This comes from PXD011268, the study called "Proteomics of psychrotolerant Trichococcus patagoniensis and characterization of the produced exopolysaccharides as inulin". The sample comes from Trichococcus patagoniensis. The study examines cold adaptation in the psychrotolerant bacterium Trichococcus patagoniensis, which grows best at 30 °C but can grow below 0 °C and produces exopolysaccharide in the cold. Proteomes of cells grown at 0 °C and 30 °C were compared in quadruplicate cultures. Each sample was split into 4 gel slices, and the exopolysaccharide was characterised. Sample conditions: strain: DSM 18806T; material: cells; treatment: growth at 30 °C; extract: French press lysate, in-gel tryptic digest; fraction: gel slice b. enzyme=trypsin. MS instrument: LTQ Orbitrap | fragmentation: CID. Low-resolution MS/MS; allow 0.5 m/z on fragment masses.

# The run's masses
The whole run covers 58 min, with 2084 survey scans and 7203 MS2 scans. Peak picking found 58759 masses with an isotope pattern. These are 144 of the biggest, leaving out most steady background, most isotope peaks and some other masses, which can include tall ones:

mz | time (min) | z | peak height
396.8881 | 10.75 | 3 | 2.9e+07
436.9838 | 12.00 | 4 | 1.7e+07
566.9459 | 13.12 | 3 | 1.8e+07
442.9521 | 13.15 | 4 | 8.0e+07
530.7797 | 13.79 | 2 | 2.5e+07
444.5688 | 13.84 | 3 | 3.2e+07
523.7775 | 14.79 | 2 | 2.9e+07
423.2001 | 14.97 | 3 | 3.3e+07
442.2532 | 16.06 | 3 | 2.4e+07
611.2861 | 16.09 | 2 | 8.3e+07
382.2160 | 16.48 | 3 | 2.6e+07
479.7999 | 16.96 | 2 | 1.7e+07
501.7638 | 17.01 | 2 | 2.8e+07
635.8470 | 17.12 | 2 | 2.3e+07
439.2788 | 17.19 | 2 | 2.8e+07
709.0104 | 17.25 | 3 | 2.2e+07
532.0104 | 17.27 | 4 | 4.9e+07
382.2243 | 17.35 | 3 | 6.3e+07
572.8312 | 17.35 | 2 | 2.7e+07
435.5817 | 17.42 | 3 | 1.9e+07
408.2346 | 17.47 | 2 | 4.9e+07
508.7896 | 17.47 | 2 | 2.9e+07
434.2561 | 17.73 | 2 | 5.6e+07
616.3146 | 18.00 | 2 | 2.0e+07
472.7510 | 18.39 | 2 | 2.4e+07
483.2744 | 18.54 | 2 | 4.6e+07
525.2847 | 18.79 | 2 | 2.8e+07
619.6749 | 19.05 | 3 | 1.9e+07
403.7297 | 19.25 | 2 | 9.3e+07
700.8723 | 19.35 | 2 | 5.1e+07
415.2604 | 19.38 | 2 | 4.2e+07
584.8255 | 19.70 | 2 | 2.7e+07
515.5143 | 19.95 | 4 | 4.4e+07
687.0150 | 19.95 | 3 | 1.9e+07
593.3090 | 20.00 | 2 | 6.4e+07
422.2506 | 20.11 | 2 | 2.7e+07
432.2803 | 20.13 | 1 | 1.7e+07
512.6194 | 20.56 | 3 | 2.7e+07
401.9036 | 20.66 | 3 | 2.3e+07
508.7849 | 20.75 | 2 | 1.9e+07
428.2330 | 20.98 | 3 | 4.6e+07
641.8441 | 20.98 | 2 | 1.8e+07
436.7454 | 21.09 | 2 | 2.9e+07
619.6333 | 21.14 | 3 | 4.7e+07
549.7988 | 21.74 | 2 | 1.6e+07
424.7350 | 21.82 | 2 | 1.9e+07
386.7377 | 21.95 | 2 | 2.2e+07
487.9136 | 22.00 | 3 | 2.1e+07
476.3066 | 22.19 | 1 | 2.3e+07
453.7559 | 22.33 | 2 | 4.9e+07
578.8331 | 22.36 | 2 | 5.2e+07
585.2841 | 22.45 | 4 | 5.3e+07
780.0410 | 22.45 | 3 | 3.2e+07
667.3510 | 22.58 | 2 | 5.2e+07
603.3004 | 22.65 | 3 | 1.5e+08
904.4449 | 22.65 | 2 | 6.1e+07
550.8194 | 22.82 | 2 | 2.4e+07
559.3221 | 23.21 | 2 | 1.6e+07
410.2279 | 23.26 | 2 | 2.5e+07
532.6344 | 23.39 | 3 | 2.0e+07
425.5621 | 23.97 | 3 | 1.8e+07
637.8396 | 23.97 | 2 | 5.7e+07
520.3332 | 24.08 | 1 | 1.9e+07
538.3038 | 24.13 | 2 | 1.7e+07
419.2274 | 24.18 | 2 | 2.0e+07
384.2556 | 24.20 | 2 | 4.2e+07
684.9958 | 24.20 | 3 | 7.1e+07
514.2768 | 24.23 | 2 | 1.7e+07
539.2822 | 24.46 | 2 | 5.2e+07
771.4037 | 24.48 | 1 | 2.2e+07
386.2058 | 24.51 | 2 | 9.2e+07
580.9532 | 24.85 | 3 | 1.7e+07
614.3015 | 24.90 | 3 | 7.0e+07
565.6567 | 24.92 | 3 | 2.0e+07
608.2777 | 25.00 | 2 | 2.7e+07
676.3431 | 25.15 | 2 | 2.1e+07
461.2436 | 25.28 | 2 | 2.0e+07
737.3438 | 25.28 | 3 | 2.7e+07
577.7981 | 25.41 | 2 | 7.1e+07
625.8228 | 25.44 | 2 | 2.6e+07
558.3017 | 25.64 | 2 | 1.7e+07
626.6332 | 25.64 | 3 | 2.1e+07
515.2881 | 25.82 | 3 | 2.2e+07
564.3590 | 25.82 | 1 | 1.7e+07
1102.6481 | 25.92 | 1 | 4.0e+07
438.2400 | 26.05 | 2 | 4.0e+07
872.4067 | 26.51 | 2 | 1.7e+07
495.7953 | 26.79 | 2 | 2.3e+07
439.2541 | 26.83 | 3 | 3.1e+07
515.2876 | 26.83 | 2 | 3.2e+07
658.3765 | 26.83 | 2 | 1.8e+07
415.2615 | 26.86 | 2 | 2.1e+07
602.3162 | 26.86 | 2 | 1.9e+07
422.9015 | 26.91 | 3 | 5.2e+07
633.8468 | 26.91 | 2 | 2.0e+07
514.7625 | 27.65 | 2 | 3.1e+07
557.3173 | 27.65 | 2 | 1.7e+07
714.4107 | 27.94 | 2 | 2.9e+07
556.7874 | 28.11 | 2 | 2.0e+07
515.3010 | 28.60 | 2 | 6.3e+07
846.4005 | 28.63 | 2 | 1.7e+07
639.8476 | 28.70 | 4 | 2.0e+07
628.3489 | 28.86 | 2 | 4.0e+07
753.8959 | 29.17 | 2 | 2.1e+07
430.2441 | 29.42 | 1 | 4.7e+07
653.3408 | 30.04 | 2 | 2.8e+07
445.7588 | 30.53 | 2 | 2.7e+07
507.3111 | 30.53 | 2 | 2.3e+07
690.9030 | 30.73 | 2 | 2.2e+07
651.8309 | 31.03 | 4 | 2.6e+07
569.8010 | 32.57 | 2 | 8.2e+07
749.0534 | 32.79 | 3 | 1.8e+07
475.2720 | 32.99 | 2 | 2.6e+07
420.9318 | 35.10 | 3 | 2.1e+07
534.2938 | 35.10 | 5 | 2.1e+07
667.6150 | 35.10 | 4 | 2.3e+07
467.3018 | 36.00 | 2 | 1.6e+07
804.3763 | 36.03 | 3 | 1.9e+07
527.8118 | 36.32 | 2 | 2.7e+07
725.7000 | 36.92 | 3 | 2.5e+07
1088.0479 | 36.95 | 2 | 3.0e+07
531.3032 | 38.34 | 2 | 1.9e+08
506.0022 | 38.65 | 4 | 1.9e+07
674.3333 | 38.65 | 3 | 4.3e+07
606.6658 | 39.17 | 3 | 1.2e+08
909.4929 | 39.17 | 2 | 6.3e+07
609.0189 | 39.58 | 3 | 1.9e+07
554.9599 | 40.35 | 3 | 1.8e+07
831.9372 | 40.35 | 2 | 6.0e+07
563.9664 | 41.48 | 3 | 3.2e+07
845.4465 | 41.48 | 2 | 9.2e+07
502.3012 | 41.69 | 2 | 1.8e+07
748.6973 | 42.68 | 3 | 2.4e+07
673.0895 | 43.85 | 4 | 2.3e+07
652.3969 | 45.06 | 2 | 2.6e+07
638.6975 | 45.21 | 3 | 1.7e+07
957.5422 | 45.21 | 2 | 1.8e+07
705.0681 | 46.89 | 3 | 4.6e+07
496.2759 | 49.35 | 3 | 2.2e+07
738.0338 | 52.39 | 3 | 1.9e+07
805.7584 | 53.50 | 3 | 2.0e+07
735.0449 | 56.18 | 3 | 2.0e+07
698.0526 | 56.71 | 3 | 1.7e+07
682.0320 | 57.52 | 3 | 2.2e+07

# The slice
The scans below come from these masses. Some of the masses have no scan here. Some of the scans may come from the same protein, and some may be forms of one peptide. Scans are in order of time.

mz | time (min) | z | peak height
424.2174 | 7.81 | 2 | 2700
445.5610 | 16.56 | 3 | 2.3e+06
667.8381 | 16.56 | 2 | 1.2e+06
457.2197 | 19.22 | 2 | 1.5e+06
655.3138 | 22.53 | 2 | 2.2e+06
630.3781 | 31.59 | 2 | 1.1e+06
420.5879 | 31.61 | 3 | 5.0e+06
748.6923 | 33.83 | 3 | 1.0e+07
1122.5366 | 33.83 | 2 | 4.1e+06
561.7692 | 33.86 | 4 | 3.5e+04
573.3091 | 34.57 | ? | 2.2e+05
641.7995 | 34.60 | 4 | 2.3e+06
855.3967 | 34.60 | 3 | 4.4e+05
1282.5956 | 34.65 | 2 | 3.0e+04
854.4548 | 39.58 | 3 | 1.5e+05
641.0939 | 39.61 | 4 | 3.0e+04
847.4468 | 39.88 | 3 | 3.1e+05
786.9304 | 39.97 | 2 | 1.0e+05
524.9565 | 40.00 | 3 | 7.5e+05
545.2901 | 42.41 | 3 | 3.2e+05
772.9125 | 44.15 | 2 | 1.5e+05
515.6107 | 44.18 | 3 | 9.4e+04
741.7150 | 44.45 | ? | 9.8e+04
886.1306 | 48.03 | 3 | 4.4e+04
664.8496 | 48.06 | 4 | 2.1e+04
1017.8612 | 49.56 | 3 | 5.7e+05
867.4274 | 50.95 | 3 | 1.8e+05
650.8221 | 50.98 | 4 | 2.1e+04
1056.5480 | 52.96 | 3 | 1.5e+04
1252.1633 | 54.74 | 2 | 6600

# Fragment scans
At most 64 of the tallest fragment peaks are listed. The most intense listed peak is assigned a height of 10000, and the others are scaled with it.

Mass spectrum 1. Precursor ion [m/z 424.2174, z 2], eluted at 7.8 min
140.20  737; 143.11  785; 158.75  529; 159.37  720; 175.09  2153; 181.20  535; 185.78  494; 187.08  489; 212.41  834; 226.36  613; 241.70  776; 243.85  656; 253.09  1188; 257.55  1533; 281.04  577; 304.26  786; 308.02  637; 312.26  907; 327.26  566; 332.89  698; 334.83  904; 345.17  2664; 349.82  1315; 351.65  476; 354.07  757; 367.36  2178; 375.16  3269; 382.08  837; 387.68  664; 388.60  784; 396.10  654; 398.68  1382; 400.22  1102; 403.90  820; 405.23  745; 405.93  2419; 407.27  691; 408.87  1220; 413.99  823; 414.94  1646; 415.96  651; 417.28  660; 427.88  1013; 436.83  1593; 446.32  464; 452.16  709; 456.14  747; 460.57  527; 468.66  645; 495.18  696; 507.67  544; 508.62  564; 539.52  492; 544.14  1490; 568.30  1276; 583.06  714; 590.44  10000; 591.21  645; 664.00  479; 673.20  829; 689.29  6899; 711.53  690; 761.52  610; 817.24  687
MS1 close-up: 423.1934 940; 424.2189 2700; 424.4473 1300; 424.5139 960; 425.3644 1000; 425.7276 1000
Suggested sequence: SAVSQAER
Posterior probability: 99%
Competing matches: n/a
What each peak is: 175.09 (y1), 304.26 (y2), 345.17 (b4), 375.16 (y3), 456.14 (b5-NH3), 544.14 (b6), 590.44 (y5), 673.20 (b7), 689.29 (y6)

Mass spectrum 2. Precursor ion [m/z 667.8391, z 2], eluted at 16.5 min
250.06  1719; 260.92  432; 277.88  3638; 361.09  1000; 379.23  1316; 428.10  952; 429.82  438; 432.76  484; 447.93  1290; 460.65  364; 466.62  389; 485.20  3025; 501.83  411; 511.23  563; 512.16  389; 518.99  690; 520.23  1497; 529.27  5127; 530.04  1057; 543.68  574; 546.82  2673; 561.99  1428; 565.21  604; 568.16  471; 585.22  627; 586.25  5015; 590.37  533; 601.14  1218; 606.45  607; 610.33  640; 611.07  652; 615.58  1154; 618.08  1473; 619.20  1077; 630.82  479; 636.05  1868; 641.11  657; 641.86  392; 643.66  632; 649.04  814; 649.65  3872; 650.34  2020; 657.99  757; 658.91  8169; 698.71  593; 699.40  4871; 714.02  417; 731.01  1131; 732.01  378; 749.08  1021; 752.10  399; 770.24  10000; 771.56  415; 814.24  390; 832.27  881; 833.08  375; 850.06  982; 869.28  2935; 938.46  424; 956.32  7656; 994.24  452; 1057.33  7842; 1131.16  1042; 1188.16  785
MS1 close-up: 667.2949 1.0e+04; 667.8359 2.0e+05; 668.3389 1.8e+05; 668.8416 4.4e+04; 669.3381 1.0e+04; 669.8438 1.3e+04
Suggested sequence: NYTSVAITGSHGK
Posterior probability: 99%
Competing matches: n/a
What each peak is: 250.06 (a2), 260.92 (b2-NH3), 277.88 (b2), 361.09 (b3-H2O), 379.23 (b3), 428.10 (y4), 447.93 (b4-H2O), 485.20 (y5), 520.23 (y11-H2O++), 529.27 (y11++), 565.21 (b5), 568.16 (y6-H2O), 586.25 (y6), 618.08 (b6-H2O), 636.05 (b6), 658.91 (prec-H2O++), 699.40 (y7), 731.01 (b7-H2O), 732.01 (b7-H2O 13C), 749.08 (b7), 752.10 (y8-H2O), 770.24 (y8), 832.27 (b8-H2O), 833.08 (b8-H2O 13C), 850.06 (b8), 869.28 (y9), 938.46 (y10-H2O), 956.32 (y10), 994.24 (b10), 1057.33 (y11), 1131.16 (b11)

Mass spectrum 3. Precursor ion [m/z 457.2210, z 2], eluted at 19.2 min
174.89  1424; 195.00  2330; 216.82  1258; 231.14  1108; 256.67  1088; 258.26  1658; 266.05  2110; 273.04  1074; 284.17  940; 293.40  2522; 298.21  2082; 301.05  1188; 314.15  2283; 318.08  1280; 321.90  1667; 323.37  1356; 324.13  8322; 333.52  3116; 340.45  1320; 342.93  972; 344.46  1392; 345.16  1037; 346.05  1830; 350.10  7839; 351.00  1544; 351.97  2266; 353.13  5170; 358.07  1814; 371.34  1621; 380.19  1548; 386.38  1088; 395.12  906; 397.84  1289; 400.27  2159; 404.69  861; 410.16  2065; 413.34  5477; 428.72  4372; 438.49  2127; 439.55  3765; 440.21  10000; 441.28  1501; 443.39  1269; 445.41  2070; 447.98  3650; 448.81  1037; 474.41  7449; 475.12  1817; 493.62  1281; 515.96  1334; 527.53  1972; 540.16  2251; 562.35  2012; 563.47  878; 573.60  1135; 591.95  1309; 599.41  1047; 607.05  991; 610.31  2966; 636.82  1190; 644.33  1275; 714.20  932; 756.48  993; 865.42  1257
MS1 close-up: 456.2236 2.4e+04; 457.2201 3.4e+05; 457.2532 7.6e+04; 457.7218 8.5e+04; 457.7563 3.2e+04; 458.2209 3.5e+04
Suggested sequence: not identified

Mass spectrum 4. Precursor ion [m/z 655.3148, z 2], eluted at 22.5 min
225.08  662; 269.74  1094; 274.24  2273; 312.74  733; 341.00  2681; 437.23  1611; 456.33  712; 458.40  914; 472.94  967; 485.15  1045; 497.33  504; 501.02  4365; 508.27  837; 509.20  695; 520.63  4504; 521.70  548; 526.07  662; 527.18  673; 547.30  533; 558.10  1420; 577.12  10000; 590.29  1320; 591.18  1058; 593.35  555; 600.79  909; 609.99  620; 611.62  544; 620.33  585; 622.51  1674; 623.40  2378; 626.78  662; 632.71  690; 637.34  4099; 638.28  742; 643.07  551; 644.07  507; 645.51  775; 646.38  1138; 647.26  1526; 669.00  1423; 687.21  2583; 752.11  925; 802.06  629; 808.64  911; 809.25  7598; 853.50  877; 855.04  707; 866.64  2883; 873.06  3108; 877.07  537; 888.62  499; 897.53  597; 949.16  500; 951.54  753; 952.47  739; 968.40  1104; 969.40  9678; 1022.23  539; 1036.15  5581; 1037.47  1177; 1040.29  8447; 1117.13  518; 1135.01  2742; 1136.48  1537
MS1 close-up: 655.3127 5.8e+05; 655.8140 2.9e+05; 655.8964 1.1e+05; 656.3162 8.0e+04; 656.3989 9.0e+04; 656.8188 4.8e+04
Suggested sequence: GVIAC[Carbamidomethyl]GEDAYVR
Posterior probability: 99%
Competing matches: n/a
What each peak is: 274.24 (y2), 341.00 (b4), 437.23 (y3), 485.15 (y8++), 501.02 (b5), 508.27 (y4), 520.63 (y9++), 558.10 (b6), 577.12 (y10++), 623.40 (y5), 626.78 (y11++), 646.38 (prec-H2O++), 687.21 (b7), 752.11 (y6), 802.06 (b8), 809.25 (y7), 873.06 (b9), 969.40 (y8), 1022.23 (y9-H2O), 1036.15 (b10), 1040.29 (y9)

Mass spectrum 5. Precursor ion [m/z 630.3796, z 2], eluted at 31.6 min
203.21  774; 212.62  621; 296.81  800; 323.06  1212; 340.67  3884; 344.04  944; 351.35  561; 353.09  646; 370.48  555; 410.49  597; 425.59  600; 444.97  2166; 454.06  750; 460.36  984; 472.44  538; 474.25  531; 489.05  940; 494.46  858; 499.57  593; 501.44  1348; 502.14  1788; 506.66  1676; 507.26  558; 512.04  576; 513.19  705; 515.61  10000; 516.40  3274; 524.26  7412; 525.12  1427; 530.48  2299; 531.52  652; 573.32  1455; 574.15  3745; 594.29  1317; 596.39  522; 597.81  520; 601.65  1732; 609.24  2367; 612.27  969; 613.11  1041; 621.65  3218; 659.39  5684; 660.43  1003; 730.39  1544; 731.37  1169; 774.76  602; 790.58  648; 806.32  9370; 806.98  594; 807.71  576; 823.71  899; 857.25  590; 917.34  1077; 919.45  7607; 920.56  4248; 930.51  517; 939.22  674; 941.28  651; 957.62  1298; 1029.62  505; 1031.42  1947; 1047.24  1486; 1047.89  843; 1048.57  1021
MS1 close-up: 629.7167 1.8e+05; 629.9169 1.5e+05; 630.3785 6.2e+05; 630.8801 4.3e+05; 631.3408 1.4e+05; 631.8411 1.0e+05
Suggested sequence: LVQIFENIKR
Posterior probability: 99%
Competing matches: n/a
What each peak is: 323.06 (b3-H2O), 460.36 (y7++), 513.19 (y4-NH3), 524.26 (y8++), 530.48 (y4), 531.52 (y4 13C), 574.15 (y9++), 621.65 (prec-H2O++), 659.39 (y5), 660.43 (y5 13C), 730.39 (b6), 806.32 (y6), 919.45 (y7), 920.56 (y7 13C), 957.62 (b8), 1029.62 (y8-H2O)

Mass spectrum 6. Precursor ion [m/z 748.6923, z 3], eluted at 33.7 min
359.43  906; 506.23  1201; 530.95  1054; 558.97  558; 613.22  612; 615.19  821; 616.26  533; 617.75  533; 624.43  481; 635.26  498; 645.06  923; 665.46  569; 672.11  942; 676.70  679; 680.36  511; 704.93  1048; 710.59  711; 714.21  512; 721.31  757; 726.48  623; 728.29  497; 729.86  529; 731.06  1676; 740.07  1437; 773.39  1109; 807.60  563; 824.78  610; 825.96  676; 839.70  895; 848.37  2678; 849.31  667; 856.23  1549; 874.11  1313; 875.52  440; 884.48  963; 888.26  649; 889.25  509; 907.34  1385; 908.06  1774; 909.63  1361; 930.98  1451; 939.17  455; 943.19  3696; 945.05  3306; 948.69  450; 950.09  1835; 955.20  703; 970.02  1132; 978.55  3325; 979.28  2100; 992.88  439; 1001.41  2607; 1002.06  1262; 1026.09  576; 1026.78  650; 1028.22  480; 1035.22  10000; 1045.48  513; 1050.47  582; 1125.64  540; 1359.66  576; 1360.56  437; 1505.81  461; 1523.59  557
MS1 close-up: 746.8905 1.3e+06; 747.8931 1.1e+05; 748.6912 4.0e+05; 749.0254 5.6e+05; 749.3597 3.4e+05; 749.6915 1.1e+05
Suggested sequence: EAYANPDLATNEAYQYAAIR
Posterior probability: 90%
Competing matches: n/a
What each peak is: 530.95 (b5-H2O), 645.06 (b12++), 672.11 (b13-H2O++ or b13-NH3++), 676.70 (y12-H2O++), 721.31 (y6), 839.70 (y15-NH3++ or y15-H2O++), 848.37 (y15++), 856.23 (b8-H2O), 874.11 (b8), 884.48 (y7), 908.06 (b16++), 943.19 (b17++), 945.05 (b9), 955.20 (y8), 970.02 (b18-H2O++), 978.55 (b18++), 1028.22 (b10-H2O), 1035.22 (b19++), 1523.59 (b14)

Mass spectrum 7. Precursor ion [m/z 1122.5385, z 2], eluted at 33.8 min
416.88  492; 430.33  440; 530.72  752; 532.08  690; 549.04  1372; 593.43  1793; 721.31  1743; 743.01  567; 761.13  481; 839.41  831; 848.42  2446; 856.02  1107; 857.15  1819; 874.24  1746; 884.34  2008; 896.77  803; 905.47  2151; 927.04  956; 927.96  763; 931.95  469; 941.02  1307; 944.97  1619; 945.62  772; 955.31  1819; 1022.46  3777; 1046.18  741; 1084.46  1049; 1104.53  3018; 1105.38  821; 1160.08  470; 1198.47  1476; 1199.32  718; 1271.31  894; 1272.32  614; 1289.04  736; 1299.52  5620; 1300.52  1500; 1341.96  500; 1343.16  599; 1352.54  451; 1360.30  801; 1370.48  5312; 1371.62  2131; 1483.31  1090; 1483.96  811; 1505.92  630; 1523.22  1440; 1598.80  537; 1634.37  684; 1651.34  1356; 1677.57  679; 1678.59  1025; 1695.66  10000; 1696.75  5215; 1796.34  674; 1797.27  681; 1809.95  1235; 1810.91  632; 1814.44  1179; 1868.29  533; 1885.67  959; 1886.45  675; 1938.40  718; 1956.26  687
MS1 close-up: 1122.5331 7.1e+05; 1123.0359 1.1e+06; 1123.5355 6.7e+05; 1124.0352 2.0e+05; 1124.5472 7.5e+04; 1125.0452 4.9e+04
The same neutral mass as scan 6, at another charge and at about the same time. The peaks in common include that scan's b8, y6, y7, y8 and y15++.
Suggested sequence: EAYANPDLATNEAYQYAAIR
Posterior probability: 99%
Competing matches: n/a
What each peak is: 416.88 (b4-H2O), 532.08 (b5-NH3), 549.04 (b5), 721.31 (y6), 743.01 (b7-H2O), 761.13 (b7), 839.41 (y15-H2O++), 848.42 (y15++), 857.15 (b8-NH3), 874.24 (b8), 884.34 (y7), 905.47 (y16++), 931.95 (y17-H2O++), 941.02 (y17++), 955.31 (y8), 1022.46 (y18++), 1046.18 (b10), 1084.46 (y9), 1198.47 (y10), 1199.32 (y10 13C), 1271.31 (b12-H2O), 1299.52 (y11), 1300.52 (y11 13C), 1352.54 (y12-H2O), 1360.30 (b13), 1370.48 (y12), 1371.62 (y12 13C), 1598.80 (y14), 1677.57 (y15-H2O), 1678.59 (y15-NH3), 1695.66 (y15), 1696.75 (y15 13C), 1885.67 (b17)

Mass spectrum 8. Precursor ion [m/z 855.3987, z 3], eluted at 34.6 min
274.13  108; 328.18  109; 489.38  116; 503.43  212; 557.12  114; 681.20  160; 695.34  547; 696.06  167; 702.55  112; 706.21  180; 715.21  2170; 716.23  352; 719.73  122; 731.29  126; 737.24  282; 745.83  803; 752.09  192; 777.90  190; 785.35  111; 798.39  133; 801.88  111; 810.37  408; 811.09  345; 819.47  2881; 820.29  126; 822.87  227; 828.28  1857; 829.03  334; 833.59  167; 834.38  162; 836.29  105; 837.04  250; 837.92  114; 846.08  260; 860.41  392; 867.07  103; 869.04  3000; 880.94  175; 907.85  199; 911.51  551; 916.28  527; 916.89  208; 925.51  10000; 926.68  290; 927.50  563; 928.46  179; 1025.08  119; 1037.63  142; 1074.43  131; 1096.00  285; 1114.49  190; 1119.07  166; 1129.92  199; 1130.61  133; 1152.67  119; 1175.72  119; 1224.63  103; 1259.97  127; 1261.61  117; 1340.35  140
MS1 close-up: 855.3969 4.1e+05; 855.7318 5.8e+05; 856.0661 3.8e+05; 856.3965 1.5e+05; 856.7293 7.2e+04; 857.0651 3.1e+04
Suggested sequence: GAAKHEADMEGYETFVIPDDVGGR
Posterior probability: 90%
Competing matches: n/a
What each peak is: 503.43 (y5), 695.34 (b13++), 715.21 (y7), 716.23 (y7 13C), 745.83 (b14++), 819.47 (b15++), 828.28 (y8), 869.04 (b16++), 911.51 (b9), 925.51 (b17++), 927.50 (y9), 928.46 (y9 13C)

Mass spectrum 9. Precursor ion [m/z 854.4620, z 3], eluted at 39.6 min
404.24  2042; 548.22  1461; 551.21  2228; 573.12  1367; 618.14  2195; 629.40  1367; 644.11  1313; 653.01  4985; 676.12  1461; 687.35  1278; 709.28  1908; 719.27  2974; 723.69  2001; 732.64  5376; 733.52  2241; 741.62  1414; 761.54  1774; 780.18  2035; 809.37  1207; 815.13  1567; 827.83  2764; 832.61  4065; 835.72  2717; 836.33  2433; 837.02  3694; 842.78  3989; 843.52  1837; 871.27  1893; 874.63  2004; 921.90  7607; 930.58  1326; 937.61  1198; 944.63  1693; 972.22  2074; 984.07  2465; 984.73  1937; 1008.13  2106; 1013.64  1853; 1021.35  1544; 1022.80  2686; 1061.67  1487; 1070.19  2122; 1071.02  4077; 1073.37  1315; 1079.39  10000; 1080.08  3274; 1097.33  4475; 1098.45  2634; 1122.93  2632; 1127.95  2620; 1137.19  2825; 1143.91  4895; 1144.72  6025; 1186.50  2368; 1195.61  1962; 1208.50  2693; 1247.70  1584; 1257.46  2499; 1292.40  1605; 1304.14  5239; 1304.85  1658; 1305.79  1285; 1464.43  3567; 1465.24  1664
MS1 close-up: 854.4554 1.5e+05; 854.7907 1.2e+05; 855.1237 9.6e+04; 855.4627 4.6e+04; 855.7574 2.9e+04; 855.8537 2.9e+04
Suggested sequence: GFLTKPNILIC[Carbamidomethyl]C[Carbamidomethyl]PTNITTIEQK
Posterior probability: 99%
Competing matches: n/a
What each peak is: 404.24 (y3), 618.14 (y5), 629.40 (b11++), 653.01 (y11++), 709.28 (b12++), 719.27 (y6), 732.64 (y12++), 832.61 (y7), 871.27 (b8), 921.90 (b16++), 972.22 (b17++), 1008.13 (y17++), 1022.80 (b18++), 1079.39 (b19++), 1097.33 (b10), 1098.45 (b10 13C), 1122.93 (y19++), 1143.91 (b20++), 1208.50 (b21++), 1257.46 (b11), 1464.43 (y12), 1465.24 (y12 13C)

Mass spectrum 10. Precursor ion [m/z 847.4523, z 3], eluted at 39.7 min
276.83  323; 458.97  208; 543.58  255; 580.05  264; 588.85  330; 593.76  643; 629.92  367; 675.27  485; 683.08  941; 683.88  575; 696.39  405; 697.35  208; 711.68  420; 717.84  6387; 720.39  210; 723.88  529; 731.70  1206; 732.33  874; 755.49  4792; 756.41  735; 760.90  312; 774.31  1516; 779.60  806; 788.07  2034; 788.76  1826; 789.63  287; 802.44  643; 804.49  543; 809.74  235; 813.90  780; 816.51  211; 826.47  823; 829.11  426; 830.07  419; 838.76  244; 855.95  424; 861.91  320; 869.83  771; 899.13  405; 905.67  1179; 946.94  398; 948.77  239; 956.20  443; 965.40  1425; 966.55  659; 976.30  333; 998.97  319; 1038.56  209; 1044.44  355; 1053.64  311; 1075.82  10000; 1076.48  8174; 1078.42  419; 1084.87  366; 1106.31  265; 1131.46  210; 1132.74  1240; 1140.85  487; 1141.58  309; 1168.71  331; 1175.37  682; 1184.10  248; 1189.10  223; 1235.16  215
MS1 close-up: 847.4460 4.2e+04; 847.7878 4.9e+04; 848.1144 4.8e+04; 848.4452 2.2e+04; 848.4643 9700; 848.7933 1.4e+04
Suggested sequence: LYIPEQM[Oxidation]GM[Oxidation]RNPIYATSIGLIK
Posterior probability: 99%
Competing matches: n/a
What each peak is: 683.08 (b11++), 717.84 (y19+++), 731.70 (b12++), 755.49 (y20+++), 788.76 (b13++), 802.44 (y8), 869.83 (b14++), 899.13 (y16++), 905.67 (b15++), 965.40 (y9), 966.55 (y9 13C), 1075.82 (y19++), 1132.74 (y20++)

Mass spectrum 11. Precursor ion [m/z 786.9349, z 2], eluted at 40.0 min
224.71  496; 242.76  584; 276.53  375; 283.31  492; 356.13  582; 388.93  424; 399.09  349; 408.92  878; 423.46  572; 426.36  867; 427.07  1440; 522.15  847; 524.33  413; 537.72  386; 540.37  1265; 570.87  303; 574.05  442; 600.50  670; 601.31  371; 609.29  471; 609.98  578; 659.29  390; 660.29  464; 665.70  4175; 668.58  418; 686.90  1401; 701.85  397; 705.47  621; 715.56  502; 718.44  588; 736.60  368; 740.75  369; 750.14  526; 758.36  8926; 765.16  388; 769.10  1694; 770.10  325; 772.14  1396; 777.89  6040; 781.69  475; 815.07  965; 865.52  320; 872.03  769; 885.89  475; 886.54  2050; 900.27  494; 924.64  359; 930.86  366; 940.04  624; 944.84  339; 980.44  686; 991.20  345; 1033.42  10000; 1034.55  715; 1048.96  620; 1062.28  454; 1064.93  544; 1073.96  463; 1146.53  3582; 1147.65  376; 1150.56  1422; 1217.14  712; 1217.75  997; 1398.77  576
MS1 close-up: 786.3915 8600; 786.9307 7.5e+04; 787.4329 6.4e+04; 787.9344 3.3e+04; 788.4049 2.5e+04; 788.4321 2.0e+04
Suggested sequence: EIIAIFQPHTFTR
Posterior probability: 99%
Competing matches: n/a
What each peak is: 356.13 (b3), 399.09 (a4), 427.07 (b4), 522.15 (b5-H2O), 524.33 (y4), 540.37 (b5), 609.29 (y10++), 665.70 (y11++), 758.36 (y6), 777.89 (prec-H2O++), 886.54 (y7), 1033.42 (y8), 1034.55 (y8 13C), 1146.53 (y9), 1147.65 (y9 13C), 1150.56 (b10), 1217.75 (y10), 1398.77 (b12)

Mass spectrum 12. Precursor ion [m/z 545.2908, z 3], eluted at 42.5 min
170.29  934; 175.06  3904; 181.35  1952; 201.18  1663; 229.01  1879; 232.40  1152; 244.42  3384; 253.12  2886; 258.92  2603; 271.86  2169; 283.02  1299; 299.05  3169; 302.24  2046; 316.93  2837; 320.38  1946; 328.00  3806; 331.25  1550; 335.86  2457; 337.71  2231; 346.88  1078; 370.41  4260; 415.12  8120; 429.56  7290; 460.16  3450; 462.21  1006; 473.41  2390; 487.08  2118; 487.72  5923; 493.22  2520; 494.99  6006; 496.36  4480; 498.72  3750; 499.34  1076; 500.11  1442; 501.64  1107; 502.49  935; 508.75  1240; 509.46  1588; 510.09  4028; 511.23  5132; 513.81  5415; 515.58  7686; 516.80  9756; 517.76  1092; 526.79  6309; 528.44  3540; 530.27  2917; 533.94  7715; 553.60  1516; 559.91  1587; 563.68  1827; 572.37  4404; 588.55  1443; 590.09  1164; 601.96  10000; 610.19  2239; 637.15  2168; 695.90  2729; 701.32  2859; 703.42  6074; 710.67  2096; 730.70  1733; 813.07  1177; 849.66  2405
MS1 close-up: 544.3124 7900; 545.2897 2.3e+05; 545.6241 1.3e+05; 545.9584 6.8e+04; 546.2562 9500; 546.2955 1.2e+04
Suggested sequence: none found

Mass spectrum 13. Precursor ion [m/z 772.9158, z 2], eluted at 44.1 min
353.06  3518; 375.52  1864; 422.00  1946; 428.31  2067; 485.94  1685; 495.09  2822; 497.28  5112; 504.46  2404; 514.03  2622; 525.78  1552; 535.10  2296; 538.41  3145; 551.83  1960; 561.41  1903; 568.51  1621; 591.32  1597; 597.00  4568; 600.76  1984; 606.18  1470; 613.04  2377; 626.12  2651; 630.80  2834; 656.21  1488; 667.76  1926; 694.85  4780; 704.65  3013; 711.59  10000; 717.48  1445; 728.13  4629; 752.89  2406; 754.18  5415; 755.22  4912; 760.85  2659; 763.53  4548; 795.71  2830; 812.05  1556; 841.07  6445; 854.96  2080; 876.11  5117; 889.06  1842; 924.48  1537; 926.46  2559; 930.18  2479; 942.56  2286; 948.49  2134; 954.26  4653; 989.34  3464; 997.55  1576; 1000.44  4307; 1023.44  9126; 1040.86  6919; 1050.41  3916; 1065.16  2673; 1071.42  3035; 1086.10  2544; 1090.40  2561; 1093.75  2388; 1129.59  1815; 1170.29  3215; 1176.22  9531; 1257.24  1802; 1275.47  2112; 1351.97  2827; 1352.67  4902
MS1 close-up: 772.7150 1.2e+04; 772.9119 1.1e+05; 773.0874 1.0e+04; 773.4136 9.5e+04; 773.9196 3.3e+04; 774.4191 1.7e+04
Suggested sequence: GVIVDIDETVESIR
Posterior probability: 99%
Competing matches: n/a
What each peak is: 485.94 (y4-H2O), 597.00 (b6), 694.85 (y12++), 763.53 (prec-H2O++), 841.07 (b8), 930.18 (y8-H2O), 1170.29 (b11), 1176.22 (y10), 1257.24 (b12), 1275.47 (y11)

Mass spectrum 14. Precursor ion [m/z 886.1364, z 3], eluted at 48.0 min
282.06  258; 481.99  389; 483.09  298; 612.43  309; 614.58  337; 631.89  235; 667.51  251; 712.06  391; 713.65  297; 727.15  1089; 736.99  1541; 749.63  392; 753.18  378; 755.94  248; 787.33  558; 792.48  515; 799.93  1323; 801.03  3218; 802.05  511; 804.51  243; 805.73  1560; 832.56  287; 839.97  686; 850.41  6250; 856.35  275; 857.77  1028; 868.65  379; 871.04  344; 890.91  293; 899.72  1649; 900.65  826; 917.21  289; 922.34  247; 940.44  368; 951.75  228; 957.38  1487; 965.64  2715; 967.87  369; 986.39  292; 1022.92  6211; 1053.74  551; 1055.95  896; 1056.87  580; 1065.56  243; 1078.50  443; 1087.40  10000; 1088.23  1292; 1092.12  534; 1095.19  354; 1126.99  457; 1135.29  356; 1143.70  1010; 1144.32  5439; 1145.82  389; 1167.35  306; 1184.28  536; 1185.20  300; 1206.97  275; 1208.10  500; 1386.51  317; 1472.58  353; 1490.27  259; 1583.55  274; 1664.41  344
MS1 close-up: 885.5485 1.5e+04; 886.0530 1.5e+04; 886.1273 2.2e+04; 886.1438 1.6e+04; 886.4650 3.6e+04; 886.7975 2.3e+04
Suggested sequence: AGLQIEDMVVQPLAISSVAMNKGER
Posterior probability: 99%
Competing matches: n/a
What each peak is: 612.43 (b6), 631.89 (y12++), 727.15 (b7), 736.99 (y14++), 787.33 (y7-H2O), 799.93 (y22-H2O+++), 801.03 (y15++), 805.73 (y22+++), 850.41 (y16++), 899.72 (y17++), 940.44 (b9-NH3), 957.38 (b9), 965.64 (y18++), 1022.92 (y19++), 1078.50 (y10), 1087.40 (y20++), 1144.32 (y21++), 1208.10 (y22++), 1472.58 (y14)

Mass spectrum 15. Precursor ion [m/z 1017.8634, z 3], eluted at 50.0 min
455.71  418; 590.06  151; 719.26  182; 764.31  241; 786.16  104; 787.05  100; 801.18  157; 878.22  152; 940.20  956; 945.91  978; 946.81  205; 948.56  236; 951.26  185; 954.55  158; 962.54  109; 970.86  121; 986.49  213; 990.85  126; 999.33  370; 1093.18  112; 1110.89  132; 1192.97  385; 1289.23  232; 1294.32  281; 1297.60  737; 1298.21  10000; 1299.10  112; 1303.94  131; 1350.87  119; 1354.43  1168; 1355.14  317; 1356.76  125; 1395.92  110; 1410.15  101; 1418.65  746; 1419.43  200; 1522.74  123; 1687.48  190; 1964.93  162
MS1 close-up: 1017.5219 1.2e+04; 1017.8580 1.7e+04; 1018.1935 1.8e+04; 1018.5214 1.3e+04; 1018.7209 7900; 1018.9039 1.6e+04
Suggested sequence: TIQIPLSAEDLDGLGYLEGKDVDFVNTK selected as M+1
Posterior probability: 50%
Competing matches: TIQ[Deamidated]IPLSAEDLDGLGYLEGKDVDFVNTK (prob. 5%)
A deamidated peptide is hard to tell from a heavier isotope of the unmodified one.
What each peak is (top candidate): 764.31 (y13++), 940.20 (y26-H2O+++), 1192.97 (y22++), 1289.23 (y24-H2O++), 1298.21 (y24++), 1354.43 (y25++), 1418.65 (y26++)

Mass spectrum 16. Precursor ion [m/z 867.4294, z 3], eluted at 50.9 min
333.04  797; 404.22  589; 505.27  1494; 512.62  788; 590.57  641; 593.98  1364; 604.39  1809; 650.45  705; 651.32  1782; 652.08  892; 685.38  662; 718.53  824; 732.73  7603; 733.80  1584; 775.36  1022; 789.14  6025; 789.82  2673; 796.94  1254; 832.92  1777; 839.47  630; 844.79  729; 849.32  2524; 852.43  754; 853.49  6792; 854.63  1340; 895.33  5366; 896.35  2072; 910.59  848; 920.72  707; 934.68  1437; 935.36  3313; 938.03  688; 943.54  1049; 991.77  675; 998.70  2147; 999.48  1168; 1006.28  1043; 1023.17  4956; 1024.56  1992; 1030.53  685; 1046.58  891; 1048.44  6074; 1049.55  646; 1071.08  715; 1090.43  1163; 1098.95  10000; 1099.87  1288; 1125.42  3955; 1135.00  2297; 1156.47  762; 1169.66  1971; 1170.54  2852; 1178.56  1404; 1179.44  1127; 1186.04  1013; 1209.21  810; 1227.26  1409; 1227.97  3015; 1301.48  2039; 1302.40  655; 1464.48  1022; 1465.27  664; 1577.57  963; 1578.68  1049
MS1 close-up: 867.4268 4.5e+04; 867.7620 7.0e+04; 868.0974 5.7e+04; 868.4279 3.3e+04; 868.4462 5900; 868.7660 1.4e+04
Suggested sequence: ALEFFAQHELDYIQYQVTAADK
Posterior probability: 99%
Competing matches: n/a
What each peak is: 333.04 (y3), 404.22 (y4), 505.27 (y5), 593.98 (b10++), 604.39 (y6), 650.45 (y11++), 651.32 (b11++ or a6), 732.73 (b12++), 789.14 (b13++), 853.49 (b14++), 895.33 (y8), 896.35 (y8 13C), 935.36 (b15++), 1023.17 (y9), 1048.44 (b17++), 1090.43 (b18-NH3++ or b18-H2O++), 1098.95 (b18++), 1125.42 (b19-H2O++), 1135.00 (b19++ or y19-H2O++), 1170.54 (b20++), 1227.97 (b21++), 1301.48 (b11), 1302.40 (b11 13C), 1464.48 (b12), 1577.57 (b13), 1578.68 (b13 13C)

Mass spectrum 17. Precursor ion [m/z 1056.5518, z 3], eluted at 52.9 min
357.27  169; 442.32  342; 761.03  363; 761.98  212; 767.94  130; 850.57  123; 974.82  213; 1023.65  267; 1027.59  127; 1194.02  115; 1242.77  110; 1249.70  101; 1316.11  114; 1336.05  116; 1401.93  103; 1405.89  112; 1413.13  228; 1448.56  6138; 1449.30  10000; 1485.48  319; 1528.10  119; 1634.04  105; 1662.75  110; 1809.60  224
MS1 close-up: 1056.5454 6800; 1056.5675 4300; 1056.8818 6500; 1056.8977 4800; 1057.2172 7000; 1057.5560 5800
Suggested sequence: SVPPEREIVSVIPEEFIVDGFDGIRDPR
Posterior probability: 60%
Competing matches: n/a
What each peak is: 1448.56 (b26++)

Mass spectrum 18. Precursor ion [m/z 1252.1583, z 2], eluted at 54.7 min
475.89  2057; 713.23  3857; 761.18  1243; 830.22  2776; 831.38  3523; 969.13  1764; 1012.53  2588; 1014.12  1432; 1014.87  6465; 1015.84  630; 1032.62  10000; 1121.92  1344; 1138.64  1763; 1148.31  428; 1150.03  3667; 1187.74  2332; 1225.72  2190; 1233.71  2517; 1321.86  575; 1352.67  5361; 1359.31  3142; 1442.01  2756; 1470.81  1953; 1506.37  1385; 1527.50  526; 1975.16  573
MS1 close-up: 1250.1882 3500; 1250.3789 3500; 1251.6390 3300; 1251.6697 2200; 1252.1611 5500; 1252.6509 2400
Suggested sequence: EIVSVIPEEFIVDGFDGIRDPR selected as M+1
Posterior probability: 90%
Competing matches: n/a
What each peak is: 713.23 (y6), 1032.62 (y9), 1121.92 (y20-H2O++ or y20-NH3++), 1359.31 (y12), 1470.81 (b13), 1506.37 (y13), 1527.50 (b14)

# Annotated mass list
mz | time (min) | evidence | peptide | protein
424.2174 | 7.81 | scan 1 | SAVSQAER | ftsA
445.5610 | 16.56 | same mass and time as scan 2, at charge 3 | NYTSVAITGSHGK | murC
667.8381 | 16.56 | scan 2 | NYTSVAITGSHGK | murC
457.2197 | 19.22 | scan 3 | no label | -
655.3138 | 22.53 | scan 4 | GVIAC[Carbamidomethyl]GEDAYVR | murC
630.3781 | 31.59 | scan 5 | LVQIFENIKR | ftsA
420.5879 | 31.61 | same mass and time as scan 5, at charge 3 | LVQIFENIKR | ftsA
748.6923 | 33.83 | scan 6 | EAYANPDLATNEAYQYAAIR | pgi
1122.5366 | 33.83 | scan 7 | EAYANPDLATNEAYQYAAIR | pgi
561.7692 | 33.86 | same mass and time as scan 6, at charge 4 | EAYANPDLATNEAYQYAAIR | pgi
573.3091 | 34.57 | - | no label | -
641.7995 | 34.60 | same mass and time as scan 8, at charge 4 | GAAKHEADMEGYETFVIPDDVGGR | pgi
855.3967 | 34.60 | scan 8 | GAAKHEADMEGYETFVIPDDVGGR | pgi
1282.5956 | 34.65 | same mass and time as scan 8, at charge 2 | GAAKHEADMEGYETFVIPDDVGGR | pgi
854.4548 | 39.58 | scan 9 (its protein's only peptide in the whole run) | GFLTKPNILIC[Carbamidomethyl]C[Carbamidomethyl]PTNITTIEQK | mreB (rests on one peptide)
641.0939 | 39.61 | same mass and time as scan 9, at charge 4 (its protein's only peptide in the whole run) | GFLTKPNILIC[Carbamidomethyl]C[Carbamidomethyl]PTNITTIEQK | mreB (rests on one peptide)
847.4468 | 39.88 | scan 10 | LYIPEQM[Oxidation]GM[Oxidation]RNPIYATSIGLIK | ftsA
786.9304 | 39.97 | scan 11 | EIIAIFQPHTFTR | murC
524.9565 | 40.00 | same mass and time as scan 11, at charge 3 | EIIAIFQPHTFTR | murC
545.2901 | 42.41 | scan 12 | no label | -
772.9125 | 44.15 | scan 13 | GVIVDIDETVESIR | ftsA
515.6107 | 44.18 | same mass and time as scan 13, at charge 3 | GVIVDIDETVESIR | ftsA
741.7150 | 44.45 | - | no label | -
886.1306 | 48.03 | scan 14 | AGLQIEDMVVQPLAISSVAMNKGER | ftsA
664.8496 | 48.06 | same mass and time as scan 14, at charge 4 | AGLQIEDMVVQPLAISSVAMNKGER | ftsA
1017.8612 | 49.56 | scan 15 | TIQIPLSAEDLDGLGYLEGKDVDFVNTK selected as M+1 (uncertain) | pgi, if the peptide is right
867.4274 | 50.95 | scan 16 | ALEFFAQHELDYIQYQVTAADK | pgi
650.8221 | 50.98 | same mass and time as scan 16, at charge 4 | ALEFFAQHELDYIQYQVTAADK | pgi
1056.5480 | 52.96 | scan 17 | SVPPEREIVSVIPEEFIVDGFDGIRDPR (uncertain) | ftsA, if the peptide is right
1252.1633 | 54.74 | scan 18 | EIVSVIPEEFIVDGFDGIRDPR selected as M+1 | ftsA

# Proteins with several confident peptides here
- Scans 1, 5, 10, 13, 14 and 18: 6 peptides of Cell division protein FtsA (ftsA, A0A2T5IR26). These scans cover residues 60-81, 139-160, 191-215, 314-323 and 363-384 of its 453 residues. Scan 17 may belong here too.
- Scans 2, 4 and 11: 3 peptides of UDP-N-acetylmuramate--L-alanine ligase (murC, A0A2T5IQU9). These scans cover residues 103-115, 202-213 and 338-350 of its 443 residues.
- Scans 6, 7, 8 and 16: 3 peptides of Glucose-6-phosphate isomerase (pgi, A0A2T5IJ61). These scans cover residues 11-32, 184-207 and 238-257 of its 448 residues. Scan 15 may belong here too.